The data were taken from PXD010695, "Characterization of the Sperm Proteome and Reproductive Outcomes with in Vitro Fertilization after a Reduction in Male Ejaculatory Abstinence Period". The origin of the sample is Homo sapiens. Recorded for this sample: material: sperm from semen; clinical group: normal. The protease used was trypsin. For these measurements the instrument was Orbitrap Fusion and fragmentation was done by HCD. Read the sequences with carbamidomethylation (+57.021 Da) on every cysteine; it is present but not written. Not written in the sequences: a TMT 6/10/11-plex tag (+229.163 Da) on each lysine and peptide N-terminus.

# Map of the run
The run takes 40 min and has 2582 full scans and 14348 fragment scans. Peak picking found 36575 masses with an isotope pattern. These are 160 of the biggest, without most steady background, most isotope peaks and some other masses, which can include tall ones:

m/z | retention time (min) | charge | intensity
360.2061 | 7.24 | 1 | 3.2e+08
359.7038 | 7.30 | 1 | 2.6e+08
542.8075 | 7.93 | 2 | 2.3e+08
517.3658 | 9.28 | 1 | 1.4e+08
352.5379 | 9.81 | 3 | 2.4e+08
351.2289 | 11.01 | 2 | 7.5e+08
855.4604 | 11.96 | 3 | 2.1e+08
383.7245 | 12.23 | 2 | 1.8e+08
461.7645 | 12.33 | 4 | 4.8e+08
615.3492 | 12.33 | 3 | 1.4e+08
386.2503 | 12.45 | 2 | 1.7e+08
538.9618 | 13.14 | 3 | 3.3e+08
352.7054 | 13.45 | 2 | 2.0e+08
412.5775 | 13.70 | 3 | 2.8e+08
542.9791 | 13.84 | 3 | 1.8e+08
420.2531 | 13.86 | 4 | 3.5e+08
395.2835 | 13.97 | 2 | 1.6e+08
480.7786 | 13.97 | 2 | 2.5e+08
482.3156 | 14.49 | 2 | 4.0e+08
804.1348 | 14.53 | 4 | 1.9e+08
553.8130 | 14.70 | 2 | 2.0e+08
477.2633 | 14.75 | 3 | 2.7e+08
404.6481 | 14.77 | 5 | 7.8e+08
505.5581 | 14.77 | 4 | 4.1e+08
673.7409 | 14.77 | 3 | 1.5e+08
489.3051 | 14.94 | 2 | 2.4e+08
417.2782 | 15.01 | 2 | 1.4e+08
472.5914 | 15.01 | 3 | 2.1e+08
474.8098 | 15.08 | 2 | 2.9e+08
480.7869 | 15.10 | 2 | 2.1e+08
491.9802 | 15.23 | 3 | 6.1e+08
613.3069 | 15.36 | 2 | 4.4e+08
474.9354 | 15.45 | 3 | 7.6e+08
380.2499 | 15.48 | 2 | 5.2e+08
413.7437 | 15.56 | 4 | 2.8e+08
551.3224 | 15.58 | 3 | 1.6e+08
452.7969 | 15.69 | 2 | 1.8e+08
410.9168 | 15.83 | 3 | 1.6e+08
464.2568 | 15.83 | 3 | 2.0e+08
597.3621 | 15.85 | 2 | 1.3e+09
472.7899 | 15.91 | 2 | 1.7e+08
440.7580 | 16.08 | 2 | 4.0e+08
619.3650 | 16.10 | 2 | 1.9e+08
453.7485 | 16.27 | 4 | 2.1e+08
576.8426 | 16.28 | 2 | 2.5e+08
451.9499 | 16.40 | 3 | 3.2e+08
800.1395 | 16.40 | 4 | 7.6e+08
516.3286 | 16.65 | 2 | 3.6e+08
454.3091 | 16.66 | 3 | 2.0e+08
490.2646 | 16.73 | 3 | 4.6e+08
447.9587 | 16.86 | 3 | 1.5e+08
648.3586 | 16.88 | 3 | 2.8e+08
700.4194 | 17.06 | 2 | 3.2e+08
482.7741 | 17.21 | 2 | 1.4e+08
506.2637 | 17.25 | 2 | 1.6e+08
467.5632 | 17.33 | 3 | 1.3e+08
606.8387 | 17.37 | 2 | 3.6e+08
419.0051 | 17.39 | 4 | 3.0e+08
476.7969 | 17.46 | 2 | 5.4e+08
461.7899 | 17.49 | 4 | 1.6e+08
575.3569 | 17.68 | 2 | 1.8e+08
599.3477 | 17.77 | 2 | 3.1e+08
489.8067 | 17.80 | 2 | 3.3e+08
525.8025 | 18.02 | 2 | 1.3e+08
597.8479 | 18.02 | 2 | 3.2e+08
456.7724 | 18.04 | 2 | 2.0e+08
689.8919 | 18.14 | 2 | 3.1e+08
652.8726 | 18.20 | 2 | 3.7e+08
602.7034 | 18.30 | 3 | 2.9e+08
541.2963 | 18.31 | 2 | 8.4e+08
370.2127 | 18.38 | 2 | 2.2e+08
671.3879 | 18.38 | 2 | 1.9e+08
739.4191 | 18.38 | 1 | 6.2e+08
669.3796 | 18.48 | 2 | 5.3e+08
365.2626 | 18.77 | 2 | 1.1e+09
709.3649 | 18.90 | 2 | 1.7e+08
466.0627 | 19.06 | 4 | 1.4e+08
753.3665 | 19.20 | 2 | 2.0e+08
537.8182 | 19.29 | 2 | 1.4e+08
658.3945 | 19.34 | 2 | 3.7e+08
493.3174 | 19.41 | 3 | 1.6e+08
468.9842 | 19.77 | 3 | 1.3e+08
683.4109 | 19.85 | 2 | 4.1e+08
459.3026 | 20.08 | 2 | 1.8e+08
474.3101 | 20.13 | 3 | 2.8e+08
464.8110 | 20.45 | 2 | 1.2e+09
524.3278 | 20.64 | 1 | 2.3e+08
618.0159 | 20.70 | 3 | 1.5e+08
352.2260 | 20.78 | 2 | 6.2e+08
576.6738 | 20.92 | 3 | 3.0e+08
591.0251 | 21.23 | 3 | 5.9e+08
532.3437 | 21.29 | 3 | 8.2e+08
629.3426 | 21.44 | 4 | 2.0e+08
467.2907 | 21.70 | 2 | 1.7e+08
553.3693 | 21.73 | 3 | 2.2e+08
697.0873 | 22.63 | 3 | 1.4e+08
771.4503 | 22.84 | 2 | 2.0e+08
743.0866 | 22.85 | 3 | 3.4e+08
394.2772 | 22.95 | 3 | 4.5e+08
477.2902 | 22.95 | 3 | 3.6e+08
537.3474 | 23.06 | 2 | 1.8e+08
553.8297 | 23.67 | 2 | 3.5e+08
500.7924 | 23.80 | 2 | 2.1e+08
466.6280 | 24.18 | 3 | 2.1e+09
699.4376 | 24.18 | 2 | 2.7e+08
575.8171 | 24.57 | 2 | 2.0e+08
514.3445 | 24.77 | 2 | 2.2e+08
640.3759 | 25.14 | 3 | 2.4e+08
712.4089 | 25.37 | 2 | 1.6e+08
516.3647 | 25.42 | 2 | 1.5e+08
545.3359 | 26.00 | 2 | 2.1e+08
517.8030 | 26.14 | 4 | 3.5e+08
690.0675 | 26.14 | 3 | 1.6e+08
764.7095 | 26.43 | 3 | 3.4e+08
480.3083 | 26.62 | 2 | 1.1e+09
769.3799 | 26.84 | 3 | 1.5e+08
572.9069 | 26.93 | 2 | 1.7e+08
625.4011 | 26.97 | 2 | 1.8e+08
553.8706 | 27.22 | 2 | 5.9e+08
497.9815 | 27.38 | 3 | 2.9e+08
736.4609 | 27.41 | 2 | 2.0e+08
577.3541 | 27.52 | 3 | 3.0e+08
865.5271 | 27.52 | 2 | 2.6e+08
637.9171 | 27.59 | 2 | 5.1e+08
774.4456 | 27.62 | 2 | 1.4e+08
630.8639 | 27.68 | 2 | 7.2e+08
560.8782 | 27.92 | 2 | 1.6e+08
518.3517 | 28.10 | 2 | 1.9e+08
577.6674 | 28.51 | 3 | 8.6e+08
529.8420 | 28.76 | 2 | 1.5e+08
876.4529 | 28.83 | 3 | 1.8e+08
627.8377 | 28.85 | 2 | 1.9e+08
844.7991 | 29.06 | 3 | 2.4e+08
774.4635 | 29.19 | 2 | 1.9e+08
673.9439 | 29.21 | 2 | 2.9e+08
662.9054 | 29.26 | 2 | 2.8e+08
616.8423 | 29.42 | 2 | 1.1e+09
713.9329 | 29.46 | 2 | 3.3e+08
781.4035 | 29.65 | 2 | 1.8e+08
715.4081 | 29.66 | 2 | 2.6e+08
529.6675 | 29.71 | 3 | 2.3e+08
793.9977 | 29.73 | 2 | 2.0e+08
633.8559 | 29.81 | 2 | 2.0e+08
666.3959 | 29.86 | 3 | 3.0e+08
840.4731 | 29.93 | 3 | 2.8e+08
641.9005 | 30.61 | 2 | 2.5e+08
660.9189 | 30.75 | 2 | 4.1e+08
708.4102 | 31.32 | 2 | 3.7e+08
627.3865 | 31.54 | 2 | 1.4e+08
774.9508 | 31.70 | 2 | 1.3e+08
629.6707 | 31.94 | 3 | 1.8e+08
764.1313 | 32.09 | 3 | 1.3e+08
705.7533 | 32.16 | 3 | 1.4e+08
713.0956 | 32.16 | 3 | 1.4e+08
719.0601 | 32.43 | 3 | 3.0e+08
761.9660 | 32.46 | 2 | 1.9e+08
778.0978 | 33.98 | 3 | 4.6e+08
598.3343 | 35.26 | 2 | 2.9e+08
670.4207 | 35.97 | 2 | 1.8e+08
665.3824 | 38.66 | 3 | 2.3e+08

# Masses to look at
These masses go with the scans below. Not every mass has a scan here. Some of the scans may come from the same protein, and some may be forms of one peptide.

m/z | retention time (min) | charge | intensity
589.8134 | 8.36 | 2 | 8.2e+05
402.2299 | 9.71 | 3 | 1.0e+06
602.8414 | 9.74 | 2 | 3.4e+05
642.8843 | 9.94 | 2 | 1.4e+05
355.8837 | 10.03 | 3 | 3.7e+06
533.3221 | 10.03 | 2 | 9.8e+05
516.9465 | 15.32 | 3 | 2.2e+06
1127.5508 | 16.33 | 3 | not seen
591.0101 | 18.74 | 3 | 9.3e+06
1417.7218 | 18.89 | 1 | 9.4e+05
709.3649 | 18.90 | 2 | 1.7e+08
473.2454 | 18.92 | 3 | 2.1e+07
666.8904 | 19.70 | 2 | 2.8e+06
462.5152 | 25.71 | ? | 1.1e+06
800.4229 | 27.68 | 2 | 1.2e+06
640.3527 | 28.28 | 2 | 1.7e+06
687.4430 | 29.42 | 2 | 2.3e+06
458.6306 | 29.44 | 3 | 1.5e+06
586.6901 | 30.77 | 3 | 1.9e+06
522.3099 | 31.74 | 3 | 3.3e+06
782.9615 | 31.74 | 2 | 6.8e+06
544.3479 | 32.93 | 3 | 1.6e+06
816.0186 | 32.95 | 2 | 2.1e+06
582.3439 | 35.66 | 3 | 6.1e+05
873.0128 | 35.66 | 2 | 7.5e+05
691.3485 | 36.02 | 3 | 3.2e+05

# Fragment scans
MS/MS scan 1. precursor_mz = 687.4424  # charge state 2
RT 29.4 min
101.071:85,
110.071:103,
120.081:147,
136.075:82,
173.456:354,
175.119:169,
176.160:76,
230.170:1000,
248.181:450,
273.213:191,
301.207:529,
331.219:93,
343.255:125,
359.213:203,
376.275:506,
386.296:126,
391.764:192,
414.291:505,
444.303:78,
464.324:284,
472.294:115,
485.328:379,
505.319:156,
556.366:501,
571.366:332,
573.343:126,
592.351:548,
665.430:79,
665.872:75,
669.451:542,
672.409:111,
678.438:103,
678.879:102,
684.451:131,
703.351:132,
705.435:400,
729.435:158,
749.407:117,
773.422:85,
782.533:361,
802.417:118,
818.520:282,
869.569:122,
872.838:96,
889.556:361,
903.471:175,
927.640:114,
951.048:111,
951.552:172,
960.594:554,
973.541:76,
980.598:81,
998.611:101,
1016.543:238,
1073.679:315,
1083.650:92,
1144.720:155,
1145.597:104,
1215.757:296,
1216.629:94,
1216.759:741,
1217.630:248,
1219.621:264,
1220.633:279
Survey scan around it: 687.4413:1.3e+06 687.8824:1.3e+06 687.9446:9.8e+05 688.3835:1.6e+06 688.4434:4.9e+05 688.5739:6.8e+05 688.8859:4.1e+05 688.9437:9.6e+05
Likeliest peptide: AIAALISEK
Certainty: 0.99
Source protein: DnaJ homolog subfamily C member 10 (DNAJC10, Q8IXB1)
What each peak is: 376.275 is y1 | 505.319 is y2 | 592.351 is y3 | 705.435 is y4 | 818.520 is y5 | 889.556 is y6 | 960.594 is y7 | 1073.679 is y8 | 301.207 is b1 | 414.291 is b2 | 485.328 is b3 | 556.366 is b4 | 669.451 is b5 | 782.533 is b6 | 869.569 is b7 | 998.611 is b8 | 980.598 is b8-H2O | 273.213 is a1 | 386.296 is a2 | 678.438 is parent-H2O^2 | 230.170 is whole tag

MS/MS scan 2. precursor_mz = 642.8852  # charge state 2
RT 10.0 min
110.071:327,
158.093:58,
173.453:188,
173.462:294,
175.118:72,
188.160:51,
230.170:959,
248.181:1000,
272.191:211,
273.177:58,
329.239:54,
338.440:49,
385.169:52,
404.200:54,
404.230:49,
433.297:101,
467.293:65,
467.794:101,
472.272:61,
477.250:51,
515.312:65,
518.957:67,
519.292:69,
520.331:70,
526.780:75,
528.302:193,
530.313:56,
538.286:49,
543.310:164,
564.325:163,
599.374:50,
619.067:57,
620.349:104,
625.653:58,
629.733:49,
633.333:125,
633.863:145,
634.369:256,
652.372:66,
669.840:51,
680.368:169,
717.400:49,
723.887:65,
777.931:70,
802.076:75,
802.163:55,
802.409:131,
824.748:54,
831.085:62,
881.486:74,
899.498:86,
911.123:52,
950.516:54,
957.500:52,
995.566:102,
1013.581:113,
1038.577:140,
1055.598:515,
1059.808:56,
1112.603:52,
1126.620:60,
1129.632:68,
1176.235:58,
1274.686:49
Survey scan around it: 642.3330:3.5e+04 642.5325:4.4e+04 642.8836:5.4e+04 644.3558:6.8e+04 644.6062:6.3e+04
Likeliest peptide: no confident match

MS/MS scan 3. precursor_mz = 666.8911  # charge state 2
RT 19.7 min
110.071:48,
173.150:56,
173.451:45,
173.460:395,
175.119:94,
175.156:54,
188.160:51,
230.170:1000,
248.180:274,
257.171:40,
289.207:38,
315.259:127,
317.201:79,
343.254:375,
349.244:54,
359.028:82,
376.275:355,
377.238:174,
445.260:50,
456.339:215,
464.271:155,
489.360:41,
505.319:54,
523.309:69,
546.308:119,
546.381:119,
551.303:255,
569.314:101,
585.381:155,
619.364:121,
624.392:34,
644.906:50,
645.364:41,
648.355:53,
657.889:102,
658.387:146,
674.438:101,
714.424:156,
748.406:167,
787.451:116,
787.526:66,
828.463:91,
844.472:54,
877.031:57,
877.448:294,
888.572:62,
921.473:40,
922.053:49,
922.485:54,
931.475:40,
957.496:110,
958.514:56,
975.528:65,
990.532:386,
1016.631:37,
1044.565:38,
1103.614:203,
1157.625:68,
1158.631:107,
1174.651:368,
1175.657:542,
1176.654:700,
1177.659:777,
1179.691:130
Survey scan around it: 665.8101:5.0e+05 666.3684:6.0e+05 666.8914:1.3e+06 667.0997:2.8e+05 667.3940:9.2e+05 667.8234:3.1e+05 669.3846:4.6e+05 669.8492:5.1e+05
Likeliest peptide: LIEENEK
Certainty: 0.99
Source protein: Serine/threonine-protein kinase 31 (STK31, Q9BXU1) (or a close relative)
What each peak is: 376.275 is y1 | 505.319 is y2 | 619.364 is y3 | 748.406 is y4 | 877.448 is y5 | 990.532 is y6 | 343.254 is b1 | 456.339 is b2 | 585.381 is b3 | 714.424 is b4 | 828.463 is b5 | 315.259 is a1 | 657.889 is parent-H2O^2 | 230.170 is whole tag | 658.387 is parent-H2O^2 iso1

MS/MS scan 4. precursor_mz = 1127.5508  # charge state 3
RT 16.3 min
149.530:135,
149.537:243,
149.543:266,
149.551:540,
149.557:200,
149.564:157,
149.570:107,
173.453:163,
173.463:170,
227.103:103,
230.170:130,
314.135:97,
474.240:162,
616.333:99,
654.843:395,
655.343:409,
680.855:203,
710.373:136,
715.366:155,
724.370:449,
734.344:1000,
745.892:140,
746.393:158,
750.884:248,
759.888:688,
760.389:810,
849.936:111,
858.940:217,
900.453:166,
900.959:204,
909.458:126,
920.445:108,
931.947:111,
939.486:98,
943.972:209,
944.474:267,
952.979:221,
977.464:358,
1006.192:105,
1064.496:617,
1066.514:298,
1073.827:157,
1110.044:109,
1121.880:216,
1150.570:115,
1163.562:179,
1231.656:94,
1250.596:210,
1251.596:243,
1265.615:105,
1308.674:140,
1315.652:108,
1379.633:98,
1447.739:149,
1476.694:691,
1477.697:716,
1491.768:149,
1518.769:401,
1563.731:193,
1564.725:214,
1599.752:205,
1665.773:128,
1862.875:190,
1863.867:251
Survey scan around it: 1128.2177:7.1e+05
Likeliest peptide: EDKSPSEESAPTTSPESVSGSVPSSGSSGR
Certainty: 0.99
Source protein: UV excision repair protein RAD23 homolog A (RAD23A, P54725)
What each peak is: 734.344 is y8 | 920.445 is y10 | 977.464 is y11 | 1064.496 is y12 | 1163.562 is y13 | 1250.596 is y14 | 1379.633 is y15 | 1476.694 is y16 | 1563.731 is y17 | 1862.875 is y20 | 931.947 is y20^2 | 474.240 is b2 | 1231.656 is b7 | 616.333 is b7^2 | 680.855 is b8^2 | 1447.739 is b9 | 724.370 is b9^2 | 1518.769 is b10 | 759.888 is b10^2 | 858.940 is b12^2 | 909.458 is b13^2 | 952.979 is b14^2 | 715.366 is b9-H2O^2 | 750.884 is b10-H2O^2 | 849.936 is b12-H2O^2 | 900.453 is b13-H2O^2 | 943.972 is b14-H2O^2 | 944.474 is b14-NH3^2 | 1150.570 is b18-NH3^2 | 1265.615 is b21-H2O^2 | 1315.652 is b22-NH3^2 | 1121.880 is parent-NH3^3 | 227.103 is int PE | 314.135 is int PSE | 230.170 is whole tag | 760.389 is b10^2 iso1 | 900.959 is b13-H2O^2 iso1 | 1251.596 is y14 iso1 | 1477.697 is y16 iso1 | 1564.725 is y17 iso1 | 1863.867 is y20 iso1

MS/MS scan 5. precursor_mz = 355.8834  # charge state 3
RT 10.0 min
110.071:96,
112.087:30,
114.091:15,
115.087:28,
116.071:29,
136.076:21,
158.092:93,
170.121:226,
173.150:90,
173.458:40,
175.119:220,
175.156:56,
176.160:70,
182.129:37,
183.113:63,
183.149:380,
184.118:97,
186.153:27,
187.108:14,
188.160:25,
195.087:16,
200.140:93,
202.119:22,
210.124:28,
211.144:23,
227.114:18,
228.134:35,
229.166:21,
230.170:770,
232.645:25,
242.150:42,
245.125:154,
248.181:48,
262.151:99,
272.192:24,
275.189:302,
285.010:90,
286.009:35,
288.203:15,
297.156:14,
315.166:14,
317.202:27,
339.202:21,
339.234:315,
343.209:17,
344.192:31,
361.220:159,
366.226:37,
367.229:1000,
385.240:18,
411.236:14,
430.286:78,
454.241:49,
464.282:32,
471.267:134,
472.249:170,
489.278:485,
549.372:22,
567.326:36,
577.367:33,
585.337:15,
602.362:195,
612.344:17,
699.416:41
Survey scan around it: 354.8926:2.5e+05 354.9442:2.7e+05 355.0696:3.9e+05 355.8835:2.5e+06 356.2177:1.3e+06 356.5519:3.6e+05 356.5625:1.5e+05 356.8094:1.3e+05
Likeliest peptide: HPIQVSR
Certainty: 0.99
Source protein: ATPase family AAA domain-containing protein 3A (ATAD3A, Q9NVI7) (or a close relative)
What each peak is: 175.119 is y1 | 262.151 is y2 | 361.220 is y3 | 489.278 is y4 | 602.362 is y5 | 699.416 is y6 | 367.229 is b1 | 184.118 is b1^2 | 464.282 is b2 | 232.645 is b2^2 | 577.367 is b3 | 158.092 is y1-NH3 | 245.125 is y2-NH3 | 343.209 is y3-H2O | 344.192 is y3-NH3 | 471.267 is y4-H2O | 472.249 is y4-NH3 | 585.337 is y5-NH3 | 339.234 is a1 | 549.372 is a3 | 183.149 is int PI-CO | 187.108 is int VS | 200.140 is int QV-CO | 211.144 is int PI | 228.134 is int QV | 242.150 is int IQ | 297.156 is int QVS-H2O | 315.166 is int QVS | 339.202 is int PIQ | 110.071 is immonium H | 112.087 is immonium R-NH3 | 230.170 is whole tag

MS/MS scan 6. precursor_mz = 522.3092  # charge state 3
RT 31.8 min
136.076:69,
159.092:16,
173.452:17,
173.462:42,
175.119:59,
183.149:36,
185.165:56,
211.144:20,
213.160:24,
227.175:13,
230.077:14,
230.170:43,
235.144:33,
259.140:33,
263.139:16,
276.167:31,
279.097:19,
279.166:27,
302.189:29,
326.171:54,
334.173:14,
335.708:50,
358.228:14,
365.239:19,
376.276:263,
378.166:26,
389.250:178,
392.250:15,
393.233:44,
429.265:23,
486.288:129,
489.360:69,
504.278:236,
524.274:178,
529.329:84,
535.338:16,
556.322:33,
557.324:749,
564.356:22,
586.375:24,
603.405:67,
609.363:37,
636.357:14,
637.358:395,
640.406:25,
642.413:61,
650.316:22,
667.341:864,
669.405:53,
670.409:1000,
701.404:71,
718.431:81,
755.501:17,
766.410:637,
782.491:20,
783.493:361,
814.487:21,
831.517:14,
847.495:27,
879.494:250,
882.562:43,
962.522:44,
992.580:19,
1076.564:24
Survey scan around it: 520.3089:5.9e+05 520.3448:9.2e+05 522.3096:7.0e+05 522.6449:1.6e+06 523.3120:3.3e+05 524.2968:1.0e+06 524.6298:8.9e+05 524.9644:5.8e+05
Likeliest peptide: YMLPLDNLK
Certainty: 0.99
Source protein: Dynamin-2 (DNM2, P50570) (or a close relative)
What each peak is: 376.276 is y1 | 489.360 is y2 | 603.405 is y3 | 718.431 is y4 | 831.517 is y5 | 393.233 is b1 | 524.274 is b2 | 637.358 is b3 | 847.495 is b5 | 962.522 is b6 | 1076.564 is b7 | 586.375 is y3-NH3 | 701.404 is y4-NH3 | 814.487 is y5-NH3 | 365.239 is a1 | 609.363 is a3 | 326.171 is int PLD | 136.076 is immonium Y | 230.170 is whole tag

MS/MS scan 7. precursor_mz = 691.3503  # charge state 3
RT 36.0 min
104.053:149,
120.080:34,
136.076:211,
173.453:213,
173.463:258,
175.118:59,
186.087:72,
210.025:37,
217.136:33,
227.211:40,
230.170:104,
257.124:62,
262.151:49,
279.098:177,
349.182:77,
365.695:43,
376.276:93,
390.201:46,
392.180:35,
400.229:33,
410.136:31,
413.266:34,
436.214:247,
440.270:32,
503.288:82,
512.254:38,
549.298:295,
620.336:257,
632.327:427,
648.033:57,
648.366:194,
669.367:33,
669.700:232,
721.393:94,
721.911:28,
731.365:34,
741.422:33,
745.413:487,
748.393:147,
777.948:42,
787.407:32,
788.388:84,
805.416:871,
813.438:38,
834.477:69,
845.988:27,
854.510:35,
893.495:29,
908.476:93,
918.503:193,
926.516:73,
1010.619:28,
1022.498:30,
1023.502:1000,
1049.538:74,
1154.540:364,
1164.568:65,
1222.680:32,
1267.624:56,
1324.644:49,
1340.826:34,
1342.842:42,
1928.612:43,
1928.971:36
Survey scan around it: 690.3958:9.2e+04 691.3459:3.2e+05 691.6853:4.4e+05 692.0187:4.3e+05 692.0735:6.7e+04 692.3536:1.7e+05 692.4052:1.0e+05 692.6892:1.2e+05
Likeliest peptide: CLEIYDMIGQAISSSR
Certainty: 0.99
Source protein: E3 ubiquitin-protein ligase UBR4 (UBR4, Q5T4S7)
What each peak is: 175.118 is y1 | 262.151 is y2 | 349.182 is y3 | 436.214 is y4 | 549.298 is y5 | 620.336 is y6 | 748.393 is y7 | 805.416 is y8 | 918.503 is y9 | 1049.538 is y10 | 1164.568 is y11 | 390.201 is b1 | 503.288 is b2 | 632.327 is b3 | 745.413 is b4 | 908.476 is b5 | 1023.502 is b6 | 1154.540 is b7 | 1267.624 is b8 | 1324.644 is b9 | 731.365 is y7-NH3 | 365.695 is y7-H2O^2 | 787.407 is y8-H2O | 788.388 is y8-NH3 | 186.087 is int GQ | 257.124 is int GQA | 279.098 is int YD | 392.180 is int IYD | 410.136 is int YDM | 104.053 is immonium M | 136.076 is immonium Y | 230.170 is whole tag

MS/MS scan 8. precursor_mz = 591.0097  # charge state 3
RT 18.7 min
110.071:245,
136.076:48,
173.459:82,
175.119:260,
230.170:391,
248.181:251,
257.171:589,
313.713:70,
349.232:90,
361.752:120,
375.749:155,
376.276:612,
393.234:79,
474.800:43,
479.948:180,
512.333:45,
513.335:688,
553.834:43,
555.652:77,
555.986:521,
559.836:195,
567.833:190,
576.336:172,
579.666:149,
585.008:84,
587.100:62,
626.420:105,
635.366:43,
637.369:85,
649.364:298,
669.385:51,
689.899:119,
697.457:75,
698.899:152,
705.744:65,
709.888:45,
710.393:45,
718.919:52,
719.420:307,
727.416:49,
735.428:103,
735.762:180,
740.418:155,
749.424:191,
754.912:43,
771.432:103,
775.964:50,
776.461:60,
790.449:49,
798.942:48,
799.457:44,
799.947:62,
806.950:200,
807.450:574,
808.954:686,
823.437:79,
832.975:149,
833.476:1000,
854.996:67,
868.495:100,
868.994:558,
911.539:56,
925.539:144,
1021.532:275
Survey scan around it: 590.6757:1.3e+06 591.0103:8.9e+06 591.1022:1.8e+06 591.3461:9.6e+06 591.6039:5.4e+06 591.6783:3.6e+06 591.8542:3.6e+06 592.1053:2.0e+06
Likeliest peptide: YKPTGEYVTVR
Certainty: 0.99
Source protein: STE20-related kinase adapter protein alpha (STRADA, Q7RTN6)
What each peak is: 175.119 is y1 | 637.369 is y5 | 823.437 is y7 | 1021.532 is y9 | 689.899 is y10^2 | 393.234 is b1 | 375.749 is b2^2 | 474.800 is b4^2 | 567.833 is b6^2 | 649.364 is b7^2 | 698.899 is b8^2 | 749.424 is b9^2 | 740.418 is b9-H2O^2 | 790.449 is b10-NH3^2 | 585.008 is parent-H2O^3 | 136.076 is immonium Y | 230.170 is whole tag

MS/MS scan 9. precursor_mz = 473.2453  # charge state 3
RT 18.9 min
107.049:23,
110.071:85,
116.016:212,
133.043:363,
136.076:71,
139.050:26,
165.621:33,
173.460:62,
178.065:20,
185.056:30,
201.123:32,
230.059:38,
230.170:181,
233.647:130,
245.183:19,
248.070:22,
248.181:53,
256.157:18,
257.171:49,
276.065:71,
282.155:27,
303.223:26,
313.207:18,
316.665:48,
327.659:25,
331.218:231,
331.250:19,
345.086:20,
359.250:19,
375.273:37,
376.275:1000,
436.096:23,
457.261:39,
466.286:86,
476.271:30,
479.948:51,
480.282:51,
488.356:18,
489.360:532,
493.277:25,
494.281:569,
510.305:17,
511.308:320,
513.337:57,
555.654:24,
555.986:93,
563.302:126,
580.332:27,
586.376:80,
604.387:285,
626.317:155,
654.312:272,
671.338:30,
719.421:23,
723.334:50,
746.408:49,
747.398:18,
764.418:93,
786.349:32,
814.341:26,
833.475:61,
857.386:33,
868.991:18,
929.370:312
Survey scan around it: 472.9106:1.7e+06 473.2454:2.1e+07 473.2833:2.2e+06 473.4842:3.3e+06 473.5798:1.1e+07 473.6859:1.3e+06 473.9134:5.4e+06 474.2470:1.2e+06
Likeliest peptide: TYCCDLK
Certainty: 0.99
Source protein: Mitochondrial carrier homolog 2 (MTCH2, Q9Y6C9)
What each peak is: 376.275 is y1 | 489.360 is y2 | 245.183 is y2^2 | 604.387 is y3 | 764.418 is y4 | 331.218 is b1 | 494.281 is b2 | 654.312 is b3 | 814.341 is b4 | 929.370 is b5 | 359.250 is y1-NH3 | 586.376 is y3-H2O | 746.408 is y4-H2O | 747.398 is y4-NH3 | 476.271 is b2-H2O | 303.223 is a1 | 466.286 is a2 | 626.317 is a3 | 786.349 is a4 | 248.070 is int CD-CO | 276.065 is int CD | 436.096 is int CCD | 133.043 is immonium C(cam) | 136.076 is immonium Y | 230.170 is whole tag

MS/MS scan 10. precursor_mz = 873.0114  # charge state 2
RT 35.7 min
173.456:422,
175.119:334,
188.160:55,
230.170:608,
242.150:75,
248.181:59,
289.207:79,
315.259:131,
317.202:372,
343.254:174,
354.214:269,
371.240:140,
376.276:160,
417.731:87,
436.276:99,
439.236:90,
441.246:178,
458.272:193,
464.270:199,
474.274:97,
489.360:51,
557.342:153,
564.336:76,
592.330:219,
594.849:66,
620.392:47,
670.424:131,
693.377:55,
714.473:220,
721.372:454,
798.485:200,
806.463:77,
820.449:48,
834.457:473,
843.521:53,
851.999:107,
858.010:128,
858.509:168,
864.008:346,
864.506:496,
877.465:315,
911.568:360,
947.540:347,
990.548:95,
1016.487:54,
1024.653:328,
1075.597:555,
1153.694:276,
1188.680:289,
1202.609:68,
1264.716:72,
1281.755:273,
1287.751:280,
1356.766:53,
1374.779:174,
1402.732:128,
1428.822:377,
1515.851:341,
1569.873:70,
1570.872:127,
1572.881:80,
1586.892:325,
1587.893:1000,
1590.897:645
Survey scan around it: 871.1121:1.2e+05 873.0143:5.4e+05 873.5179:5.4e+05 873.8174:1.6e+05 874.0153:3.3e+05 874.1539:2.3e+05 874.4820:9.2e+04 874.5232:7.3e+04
Likeliest peptide: SFQEILQIVSPVR
Certainty: 0.99
Source protein: Protein MON2 homolog (MON2, Q7Z3U7)
What each peak is: 175.119 is y1 | 371.240 is y3 | 458.272 is y4 | 557.342 is y5 | 670.424 is y6 | 798.485 is y7 | 911.568 is y8 | 1024.653 is y9 | 1153.694 is y10 | 1281.755 is y11 | 1428.822 is y12 | 317.202 is b1 | 464.270 is b2 | 592.330 is b3 | 721.372 is b4 | 834.457 is b5 | 947.540 is b6 | 1075.597 is b7 | 1188.680 is b8 | 1287.751 is b9 | 1374.779 is b10 | 354.214 is y3-NH3 | 441.246 is y4-NH3 | 1264.716 is y11-NH3 | 1356.766 is b10-H2O | 289.207 is a1 | 436.276 is a2 | 564.336 is a3 | 693.377 is a4 | 806.463 is a5 | 864.008 is parent-H2O^2 | 864.506 is parent-NH3^2 | 242.150 is int LQ | 230.170 is whole tag

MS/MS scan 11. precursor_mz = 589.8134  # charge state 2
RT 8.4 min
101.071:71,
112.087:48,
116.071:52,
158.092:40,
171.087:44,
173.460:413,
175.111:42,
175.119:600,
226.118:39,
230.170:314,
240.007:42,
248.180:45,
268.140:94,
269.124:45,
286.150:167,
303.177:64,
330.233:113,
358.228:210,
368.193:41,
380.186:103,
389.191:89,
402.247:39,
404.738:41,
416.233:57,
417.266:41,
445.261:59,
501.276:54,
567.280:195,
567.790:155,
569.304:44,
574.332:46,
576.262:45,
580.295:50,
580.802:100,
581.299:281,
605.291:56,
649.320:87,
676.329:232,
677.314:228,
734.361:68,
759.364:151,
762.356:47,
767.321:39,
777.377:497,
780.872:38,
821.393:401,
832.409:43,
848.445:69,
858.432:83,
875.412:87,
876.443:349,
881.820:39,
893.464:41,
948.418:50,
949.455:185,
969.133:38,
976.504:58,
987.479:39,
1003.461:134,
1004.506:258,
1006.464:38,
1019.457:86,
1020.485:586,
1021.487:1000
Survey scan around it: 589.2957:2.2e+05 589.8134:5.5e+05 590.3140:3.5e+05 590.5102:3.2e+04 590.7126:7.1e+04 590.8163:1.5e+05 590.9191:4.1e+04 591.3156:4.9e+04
Likeliest peptide: QSCATVQR
Certainty: 0.99
Source protein: DNA fragmentation factor subunit alpha (DFFA, O00273)
What each peak is: 175.119 is y1 | 303.177 is y2 | 402.247 is y3 | 574.332 is y5 | 734.361 is y6 | 821.393 is y7 | 358.228 is b1 | 445.261 is b2 | 605.291 is b3 | 676.329 is b4 | 777.377 is b5 | 876.443 is b6 | 1004.506 is b7 | 158.092 is y1-NH3 | 286.150 is y2-NH3 | 759.364 is b5-H2O | 858.432 is b6-H2O | 987.479 is b7-NH3 | 330.233 is a1 | 417.266 is a2 | 848.445 is a6 | 976.504 is a7 | 580.802 is parent-H2O^2 | 581.299 is parent-NH3^2 | 101.071 is immonium Q | 112.087 is immonium R-NH3 | 230.170 is whole tag
Probably co-isolated: GECTPTQR, 2+, precursor 589.30. Ions: 416.233 is b2 | 501.276 is y4 | 576.262 is b3 | 677.314 is b4 | 762.356 is y6 | 875.412 is b6

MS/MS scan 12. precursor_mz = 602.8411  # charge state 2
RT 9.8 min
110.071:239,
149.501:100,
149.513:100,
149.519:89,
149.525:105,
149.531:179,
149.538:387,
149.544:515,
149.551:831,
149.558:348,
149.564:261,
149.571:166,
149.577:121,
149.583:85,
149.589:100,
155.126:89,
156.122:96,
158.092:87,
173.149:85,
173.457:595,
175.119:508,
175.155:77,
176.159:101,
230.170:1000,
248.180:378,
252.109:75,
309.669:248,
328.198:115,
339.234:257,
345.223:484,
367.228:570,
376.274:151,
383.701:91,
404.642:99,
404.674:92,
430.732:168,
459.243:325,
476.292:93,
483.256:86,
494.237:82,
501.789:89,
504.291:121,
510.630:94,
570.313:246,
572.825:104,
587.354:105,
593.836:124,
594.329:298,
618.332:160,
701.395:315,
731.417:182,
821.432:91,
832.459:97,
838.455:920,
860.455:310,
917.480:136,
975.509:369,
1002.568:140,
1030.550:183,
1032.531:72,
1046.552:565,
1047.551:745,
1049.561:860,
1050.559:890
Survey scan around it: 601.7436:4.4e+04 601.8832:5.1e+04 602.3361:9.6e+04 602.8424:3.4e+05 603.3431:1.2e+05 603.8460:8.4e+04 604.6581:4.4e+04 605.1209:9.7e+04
Likeliest peptide: HHNLEGLR
Certainty: 0.99
Source protein: IQ motif and ubiquitin-like domain-containing protein (IQUB, Q8NA54)
What each peak is: 175.119 is y1 | 345.223 is y3 | 587.354 is y5 | 701.395 is y6 | 838.455 is y7 | 367.228 is b1 | 504.291 is b2 | 618.332 is b3 | 731.417 is b4 | 860.455 is b5 | 430.732 is b5^2 | 917.480 is b6 | 459.243 is b6^2 | 158.092 is y1-NH3 | 328.198 is y3-NH3 | 821.432 is y7-NH3 | 339.234 is a1 | 476.292 is a2 | 832.459 is a5 | 593.836 is parent-H2O^2 | 594.329 is parent-NH3^2 | 494.237 is int HNLE | 110.071 is immonium H | 230.170 is whole tag

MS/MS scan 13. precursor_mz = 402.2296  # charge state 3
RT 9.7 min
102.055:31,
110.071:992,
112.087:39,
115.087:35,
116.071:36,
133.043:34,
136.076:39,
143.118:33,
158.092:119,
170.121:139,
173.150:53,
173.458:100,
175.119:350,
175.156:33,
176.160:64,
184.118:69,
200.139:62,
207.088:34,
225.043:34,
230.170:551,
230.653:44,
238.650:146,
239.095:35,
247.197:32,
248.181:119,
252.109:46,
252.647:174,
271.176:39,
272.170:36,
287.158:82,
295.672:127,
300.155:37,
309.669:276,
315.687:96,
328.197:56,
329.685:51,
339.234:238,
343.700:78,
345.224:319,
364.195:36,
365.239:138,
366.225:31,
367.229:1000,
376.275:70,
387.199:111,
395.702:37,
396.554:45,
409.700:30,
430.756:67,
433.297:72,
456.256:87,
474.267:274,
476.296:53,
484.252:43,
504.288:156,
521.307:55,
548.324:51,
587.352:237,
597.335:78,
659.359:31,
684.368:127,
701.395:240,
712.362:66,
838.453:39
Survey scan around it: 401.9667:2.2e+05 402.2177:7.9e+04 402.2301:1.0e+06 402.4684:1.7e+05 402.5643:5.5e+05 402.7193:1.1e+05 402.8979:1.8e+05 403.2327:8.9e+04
The same neutral mass as scan 12, at another charge and at about the same time. The peaks in common include that scan's b1, b2, y1, y3, y5, y6 and y7.
Likeliest peptide: HHNLEGLR
Certainty: 0.99
Source protein: IQ motif and ubiquitin-like domain-containing protein (IQUB, Q8NA54)
What each peak is: 175.119 is y1 | 345.224 is y3 | 474.267 is y4 | 587.352 is y5 | 701.395 is y6 | 838.453 is y7 | 367.229 is b1 | 184.118 is b1^2 | 504.288 is b2 | 252.647 is b2^2 | 309.669 is b3^2 | 158.092 is y1-NH3 | 271.176 is y2-NH3 | 328.197 is y3-NH3 | 456.256 is y4-H2O | 684.368 is y6-NH3 | 339.234 is a1 | 476.296 is a2 | 396.554 is parent-NH3^3 | 252.109 is int HN | 300.155 is int LEG | 102.055 is immonium E | 110.071 is immonium H | 112.087 is immonium R-NH3 | 230.170 is whole tag

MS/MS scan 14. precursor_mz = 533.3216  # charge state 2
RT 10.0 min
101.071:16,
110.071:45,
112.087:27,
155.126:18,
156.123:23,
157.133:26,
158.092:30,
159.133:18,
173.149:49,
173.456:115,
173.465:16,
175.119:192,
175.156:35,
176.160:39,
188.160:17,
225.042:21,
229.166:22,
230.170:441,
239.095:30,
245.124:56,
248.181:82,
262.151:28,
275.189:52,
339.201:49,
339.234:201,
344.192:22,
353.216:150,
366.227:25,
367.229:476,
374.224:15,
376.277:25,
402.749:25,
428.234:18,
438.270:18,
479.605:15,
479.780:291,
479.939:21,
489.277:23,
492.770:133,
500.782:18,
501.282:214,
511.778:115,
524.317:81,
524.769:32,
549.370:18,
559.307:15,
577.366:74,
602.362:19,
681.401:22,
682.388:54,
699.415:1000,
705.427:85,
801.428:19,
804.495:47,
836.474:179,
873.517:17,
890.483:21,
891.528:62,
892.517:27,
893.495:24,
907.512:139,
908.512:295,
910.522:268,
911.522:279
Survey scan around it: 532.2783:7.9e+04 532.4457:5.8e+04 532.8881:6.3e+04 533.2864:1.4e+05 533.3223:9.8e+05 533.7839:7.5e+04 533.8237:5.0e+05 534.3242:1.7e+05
The same neutral mass as scan 5, at another charge and at about the same time. The peaks in common include that scan's b1, b3, y1, y2, y4, y5 and y6.
Likeliest peptide: HPIQVSR
Certainty: 0.99
Source protein: ATPase family AAA domain-containing protein 3A (ATAD3A, Q9NVI7) (or a close relative)
What each peak is: 175.119 is y1 | 262.151 is y2 | 489.277 is y4 | 602.362 is y5 | 699.415 is y6 | 367.229 is b1 | 577.366 is b3 | 705.427 is b4 | 353.216 is b4^2 | 804.495 is b5 | 402.749 is b5^2 | 891.528 is b6 | 158.092 is y1-NH3 | 245.124 is y2-NH3 | 344.192 is y3-NH3 | 681.401 is y6-H2O | 682.388 is y6-NH3 | 873.517 is b6-H2O | 339.234 is a1 | 549.370 is a3 | 524.317 is parent-H2O^2 | 339.201 is int PIQ | 438.270 is int PIQV | 101.071 is immonium Q | 110.071 is immonium H | 112.087 is immonium R-NH3 | 230.170 is whole tag

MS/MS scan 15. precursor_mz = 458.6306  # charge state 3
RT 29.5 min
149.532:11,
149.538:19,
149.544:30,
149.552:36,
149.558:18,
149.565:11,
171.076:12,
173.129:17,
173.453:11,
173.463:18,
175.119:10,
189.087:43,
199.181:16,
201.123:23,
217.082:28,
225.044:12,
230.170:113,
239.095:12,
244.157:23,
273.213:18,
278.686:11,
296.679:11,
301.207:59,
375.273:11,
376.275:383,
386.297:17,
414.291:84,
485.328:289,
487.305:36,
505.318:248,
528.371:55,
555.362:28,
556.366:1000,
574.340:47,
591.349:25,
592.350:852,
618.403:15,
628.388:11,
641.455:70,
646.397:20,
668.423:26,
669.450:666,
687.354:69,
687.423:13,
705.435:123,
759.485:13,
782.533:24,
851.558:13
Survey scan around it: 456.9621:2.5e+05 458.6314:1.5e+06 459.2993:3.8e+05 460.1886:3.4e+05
Same neutral mass as scan 1, in a different charge state and at about the same time. The peaks in common include scan 1's b3, b4, b5, b6, y1, y2, y3 and y4.
Likeliest peptide: AIAALISEK
Certainty: 0.99
Source protein: DnaJ homolog subfamily C member 10 (DNAJC10, Q8IXB1)
What each peak is: 376.275 is y1 | 505.318 is y2 | 592.350 is y3 | 296.679 is y3^2 | 705.435 is y4 | 301.207 is b1 | 414.291 is b2 | 485.328 is b3 | 556.366 is b4 | 669.450 is b5 | 782.533 is b6 | 487.305 is y2-H2O | 244.157 is y2-H2O^2 | 574.340 is y3-H2O | 687.423 is y4-H2O | 851.558 is b7-H2O | 273.213 is a1 | 386.297 is a2 | 528.371 is a4 | 641.455 is a5 | 173.129 is int IS-CO | 189.087 is int SE-CO | 201.123 is int IS | 217.082 is int SE | 230.170 is whole tag

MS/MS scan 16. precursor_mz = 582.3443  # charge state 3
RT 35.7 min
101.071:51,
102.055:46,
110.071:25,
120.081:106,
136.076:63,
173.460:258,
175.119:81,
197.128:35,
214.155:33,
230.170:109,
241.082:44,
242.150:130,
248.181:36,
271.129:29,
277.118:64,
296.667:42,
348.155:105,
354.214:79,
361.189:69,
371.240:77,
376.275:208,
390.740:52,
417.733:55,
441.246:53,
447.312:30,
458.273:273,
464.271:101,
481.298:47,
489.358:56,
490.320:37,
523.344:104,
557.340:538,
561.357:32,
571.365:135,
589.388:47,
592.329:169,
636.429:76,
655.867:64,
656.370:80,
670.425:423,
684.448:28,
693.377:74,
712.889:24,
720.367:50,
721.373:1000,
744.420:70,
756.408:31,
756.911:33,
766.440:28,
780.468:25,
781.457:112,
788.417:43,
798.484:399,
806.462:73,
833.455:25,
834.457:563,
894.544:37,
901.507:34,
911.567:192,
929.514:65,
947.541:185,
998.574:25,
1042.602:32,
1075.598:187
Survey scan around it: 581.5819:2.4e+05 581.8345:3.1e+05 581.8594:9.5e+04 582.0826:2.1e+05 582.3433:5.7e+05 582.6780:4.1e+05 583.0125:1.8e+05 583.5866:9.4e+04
The same neutral mass as scan 10, at another charge and at about the same time. Shared peaks include scan 10's b7, y1, y3, y4, y5, y6, y7 and y8.
Likeliest peptide: SFQEILQIVSPVR
Certainty: 0.99
Source protein: Protein MON2 homolog (MON2, Q7Z3U7)
What each peak is: 175.119 is y1 | 371.240 is y3 | 458.273 is y4 | 557.340 is y5 | 670.425 is y6 | 798.484 is y7 | 911.567 is y8 | 464.271 is b2 | 592.329 is b3 | 721.373 is b4 | 834.457 is b5 | 947.541 is b6 | 1075.598 is b7 | 354.214 is y3-NH3 | 441.246 is y4-NH3 | 780.468 is y7-H2O | 781.457 is y7-NH3 | 390.740 is y7-H2O^2 | 894.544 is y8-NH3 | 693.377 is a4 | 806.462 is a5 | 197.128 is int PV | 214.155 is int LQ-CO | 242.150 is int LQ | 101.071 is immonium Q | 102.055 is immonium E | 120.081 is immonium F | 230.170 is whole tag

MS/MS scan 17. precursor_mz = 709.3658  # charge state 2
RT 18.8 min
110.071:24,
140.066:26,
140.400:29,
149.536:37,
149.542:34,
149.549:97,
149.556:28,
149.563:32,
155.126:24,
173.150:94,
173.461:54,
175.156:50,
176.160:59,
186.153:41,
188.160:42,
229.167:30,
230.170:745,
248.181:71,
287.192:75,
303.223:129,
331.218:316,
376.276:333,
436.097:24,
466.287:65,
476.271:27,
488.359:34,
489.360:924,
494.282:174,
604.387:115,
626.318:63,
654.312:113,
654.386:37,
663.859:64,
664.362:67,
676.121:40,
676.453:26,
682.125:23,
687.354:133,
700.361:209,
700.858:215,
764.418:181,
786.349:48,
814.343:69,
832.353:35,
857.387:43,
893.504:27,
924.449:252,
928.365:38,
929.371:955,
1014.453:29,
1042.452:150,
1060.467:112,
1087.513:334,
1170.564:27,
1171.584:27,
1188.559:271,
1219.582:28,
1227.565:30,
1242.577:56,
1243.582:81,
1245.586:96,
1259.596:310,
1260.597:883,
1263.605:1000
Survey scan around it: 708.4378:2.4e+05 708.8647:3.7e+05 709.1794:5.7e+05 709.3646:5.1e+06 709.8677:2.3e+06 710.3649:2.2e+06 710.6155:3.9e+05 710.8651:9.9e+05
Same neutral mass as scan 9, in a different charge state and at about the same time. The peaks in common include that scan's b2, b3, b4, b5, y1, y2, y3 and y4.
Likeliest peptide: TYCCDLK
Certainty: 0.99
Source protein: Mitochondrial carrier homolog 2 (MTCH2, Q9Y6C9)
What each peak is: 376.276 is y1 | 489.360 is y2 | 604.387 is y3 | 764.418 is y4 | 924.449 is y5 | 1087.513 is y6 | 331.218 is b1 | 494.282 is b2 | 654.312 is b3 | 814.343 is b4 | 929.371 is b5 | 1042.452 is b6 | 476.271 is b2-H2O | 303.223 is a1 | 466.287 is a2 | 626.318 is a3 | 786.349 is a4 | 1014.453 is a6 | 700.361 is parent-H2O^2 | 700.858 is parent-NH3^2 | 436.097 is int CCD | 230.170 is whole tag

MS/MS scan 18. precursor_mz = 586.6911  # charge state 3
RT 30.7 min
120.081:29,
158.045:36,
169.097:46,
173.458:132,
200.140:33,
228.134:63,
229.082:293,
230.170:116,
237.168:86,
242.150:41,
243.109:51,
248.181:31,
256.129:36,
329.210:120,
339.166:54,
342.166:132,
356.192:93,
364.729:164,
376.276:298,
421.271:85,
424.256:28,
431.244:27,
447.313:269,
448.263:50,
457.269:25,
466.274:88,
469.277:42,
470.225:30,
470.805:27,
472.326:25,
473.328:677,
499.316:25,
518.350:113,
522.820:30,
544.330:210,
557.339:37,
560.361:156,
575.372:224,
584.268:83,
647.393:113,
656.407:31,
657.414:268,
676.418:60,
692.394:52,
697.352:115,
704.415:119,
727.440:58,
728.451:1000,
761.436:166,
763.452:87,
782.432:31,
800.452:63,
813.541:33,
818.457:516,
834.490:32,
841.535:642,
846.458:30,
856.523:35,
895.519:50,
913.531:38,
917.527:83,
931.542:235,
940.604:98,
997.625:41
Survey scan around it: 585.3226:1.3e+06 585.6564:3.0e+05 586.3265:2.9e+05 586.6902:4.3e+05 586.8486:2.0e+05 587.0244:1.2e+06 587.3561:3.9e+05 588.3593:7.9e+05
Likeliest peptide: SNLLALVGGGSSPK
Certainty: 0.99
Source protein: WD repeat domain phosphoinositide-interacting protein 4 (WDR45, Q9Y484)
What each peak is: 376.276 is y1 | 473.328 is y2 | 237.168 is y2^2 | 560.361 is y3 | 647.393 is y4 | 704.415 is y5 | 761.436 is y6 | 818.457 is y7 | 917.527 is y8 | 431.244 is b2 | 544.330 is b3 | 657.414 is b4 | 728.451 is b5 | 841.535 is b6 | 940.604 is b7 | 997.625 is b8 | 800.452 is y7-H2O | 813.541 is a6 | 200.140 is int NL-CO | 228.134 is int NL | 230.170 is whole tag

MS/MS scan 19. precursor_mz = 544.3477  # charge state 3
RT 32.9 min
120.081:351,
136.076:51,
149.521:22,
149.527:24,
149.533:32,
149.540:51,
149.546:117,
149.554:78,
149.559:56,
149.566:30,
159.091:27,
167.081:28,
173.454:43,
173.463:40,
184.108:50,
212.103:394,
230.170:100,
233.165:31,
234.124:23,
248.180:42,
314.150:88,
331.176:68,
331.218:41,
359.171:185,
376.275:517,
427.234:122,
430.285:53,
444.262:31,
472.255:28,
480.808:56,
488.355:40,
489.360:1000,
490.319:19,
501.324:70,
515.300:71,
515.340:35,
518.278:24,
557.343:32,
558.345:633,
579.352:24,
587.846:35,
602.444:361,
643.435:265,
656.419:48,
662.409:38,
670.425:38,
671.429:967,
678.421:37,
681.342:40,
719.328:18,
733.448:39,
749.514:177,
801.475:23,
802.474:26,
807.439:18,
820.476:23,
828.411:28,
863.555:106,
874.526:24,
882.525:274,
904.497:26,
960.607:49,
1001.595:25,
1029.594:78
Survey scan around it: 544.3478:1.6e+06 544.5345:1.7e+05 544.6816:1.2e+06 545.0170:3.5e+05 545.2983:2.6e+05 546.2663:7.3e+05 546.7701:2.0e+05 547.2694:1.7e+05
Likeliest peptide: TVAGIPNFILK
Certainty: 0.99
Source protein: Focadhesin (FOCAD, Q5VW36)
What each peak is: 376.275 is y1 | 489.360 is y2 | 602.444 is y3 | 749.514 is y4 | 863.555 is y5 | 960.607 is y6 | 480.808 is y6^2 | 331.218 is b1 | 430.285 is b2 | 501.324 is b3 | 558.345 is b4 | 671.429 is b5 | 882.525 is b7 | 1029.594 is b8 | 557.343 is y8-NH3^2 | 643.435 is a5 | 1001.595 is a8 | 184.108 is int PN-CO | 212.103 is int PN | 359.171 is int PNF | 472.255 is int IPNF | 120.081 is immonium F | 230.170 is whole tag

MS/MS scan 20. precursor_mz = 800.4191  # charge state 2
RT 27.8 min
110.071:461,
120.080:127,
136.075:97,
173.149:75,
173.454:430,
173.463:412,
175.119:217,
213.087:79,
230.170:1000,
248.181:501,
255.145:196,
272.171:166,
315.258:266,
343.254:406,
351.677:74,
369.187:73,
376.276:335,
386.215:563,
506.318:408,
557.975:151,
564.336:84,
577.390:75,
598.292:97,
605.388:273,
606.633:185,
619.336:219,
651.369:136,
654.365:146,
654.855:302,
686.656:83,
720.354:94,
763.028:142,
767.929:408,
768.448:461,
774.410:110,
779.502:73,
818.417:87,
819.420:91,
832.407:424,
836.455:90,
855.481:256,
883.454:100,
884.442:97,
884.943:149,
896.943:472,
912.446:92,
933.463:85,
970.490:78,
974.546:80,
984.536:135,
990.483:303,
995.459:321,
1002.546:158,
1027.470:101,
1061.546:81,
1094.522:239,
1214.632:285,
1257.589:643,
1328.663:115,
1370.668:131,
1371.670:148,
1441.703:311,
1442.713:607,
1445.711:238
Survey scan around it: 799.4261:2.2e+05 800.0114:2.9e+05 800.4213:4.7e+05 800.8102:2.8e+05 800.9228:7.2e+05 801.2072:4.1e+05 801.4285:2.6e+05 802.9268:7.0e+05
Likeliest peptide: IYVYSFPDNPR
Certainty: 0.99
Source protein: WD repeat domain phosphoinositide-interacting protein 4 (WDR45, Q9Y484)
What each peak is: 175.119 is y1 | 272.171 is y2 | 386.215 is y3 | 598.292 is y5 | 995.459 is y8 | 1094.522 is y9 | 1257.589 is y10 | 343.254 is b1 | 506.318 is b2 | 605.388 is b3 | 768.448 is b4 | 855.481 is b5 | 1002.546 is b6 | 1214.632 is b8 | 1328.663 is b9 | 255.145 is y2-NH3 | 369.187 is y3-NH3 | 984.536 is b6-H2O | 315.258 is a1 | 577.390 is a3 | 213.087 is int PD | 120.080 is immonium F | 136.075 is immonium Y | 230.170 is whole tag

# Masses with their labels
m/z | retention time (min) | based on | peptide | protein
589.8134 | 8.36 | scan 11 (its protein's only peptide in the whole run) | QSCATVQR | DFFA (rests on one peptide)
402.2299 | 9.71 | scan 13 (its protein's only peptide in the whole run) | HHNLEGLR | IQUB (rests on one peptide)
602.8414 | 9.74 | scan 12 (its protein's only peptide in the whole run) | HHNLEGLR | IQUB (rests on one peptide)
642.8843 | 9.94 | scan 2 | no label | -
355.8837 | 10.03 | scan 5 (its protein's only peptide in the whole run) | HPIQVSR | ATAD3A (or a close relative) (rests on one peptide)
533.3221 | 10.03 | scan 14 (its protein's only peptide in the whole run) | HPIQVSR | ATAD3A (or a close relative) (rests on one peptide)
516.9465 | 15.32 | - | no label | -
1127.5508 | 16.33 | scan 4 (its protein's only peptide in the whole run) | EDKSPSEESAPTTSPESVSGSVPSSGSSGR | RAD23A (rests on one peptide)
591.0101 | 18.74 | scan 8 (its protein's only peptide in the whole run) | YKPTGEYVTVR | STRADA (rests on one peptide)
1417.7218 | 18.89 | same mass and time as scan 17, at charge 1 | TYCCDLK | MTCH2
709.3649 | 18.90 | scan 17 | TYCCDLK | MTCH2
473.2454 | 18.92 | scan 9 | TYCCDLK | MTCH2
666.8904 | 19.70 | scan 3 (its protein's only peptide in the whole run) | LIEENEK | STK31 (or a close relative) (rests on one peptide)
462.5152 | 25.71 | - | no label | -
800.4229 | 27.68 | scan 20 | IYVYSFPDNPR | WDR45
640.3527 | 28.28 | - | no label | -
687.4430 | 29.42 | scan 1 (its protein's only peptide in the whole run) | AIAALISEK | DNAJC10 (rests on one peptide)
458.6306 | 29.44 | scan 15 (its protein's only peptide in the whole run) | AIAALISEK | DNAJC10 (rests on one peptide)
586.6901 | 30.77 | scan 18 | SNLLALVGGGSSPK | WDR45
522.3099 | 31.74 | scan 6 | YMLPLDNLK | DNM2 (or a close relative)
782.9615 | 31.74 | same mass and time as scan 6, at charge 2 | YMLPLDNLK | DNM2 (or a close relative)
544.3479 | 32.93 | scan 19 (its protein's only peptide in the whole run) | TVAGIPNFILK | FOCAD (rests on one peptide)
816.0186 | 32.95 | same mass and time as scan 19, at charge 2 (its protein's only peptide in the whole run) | TVAGIPNFILK | FOCAD (rests on one peptide)
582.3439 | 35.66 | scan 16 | SFQEILQIVSPVR | MON2
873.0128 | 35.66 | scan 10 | SFQEILQIVSPVR | MON2
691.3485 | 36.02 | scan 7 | CLEIYDMIGQAISSSR | UBR4

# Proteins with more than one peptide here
- Scans 18 and 20: 2 peptides of WD repeat domain phosphoinositide-interacting protein 4 (WDR45, Q9Y484). These scans cover residues 60-73 and 123-133 of its 360 residues.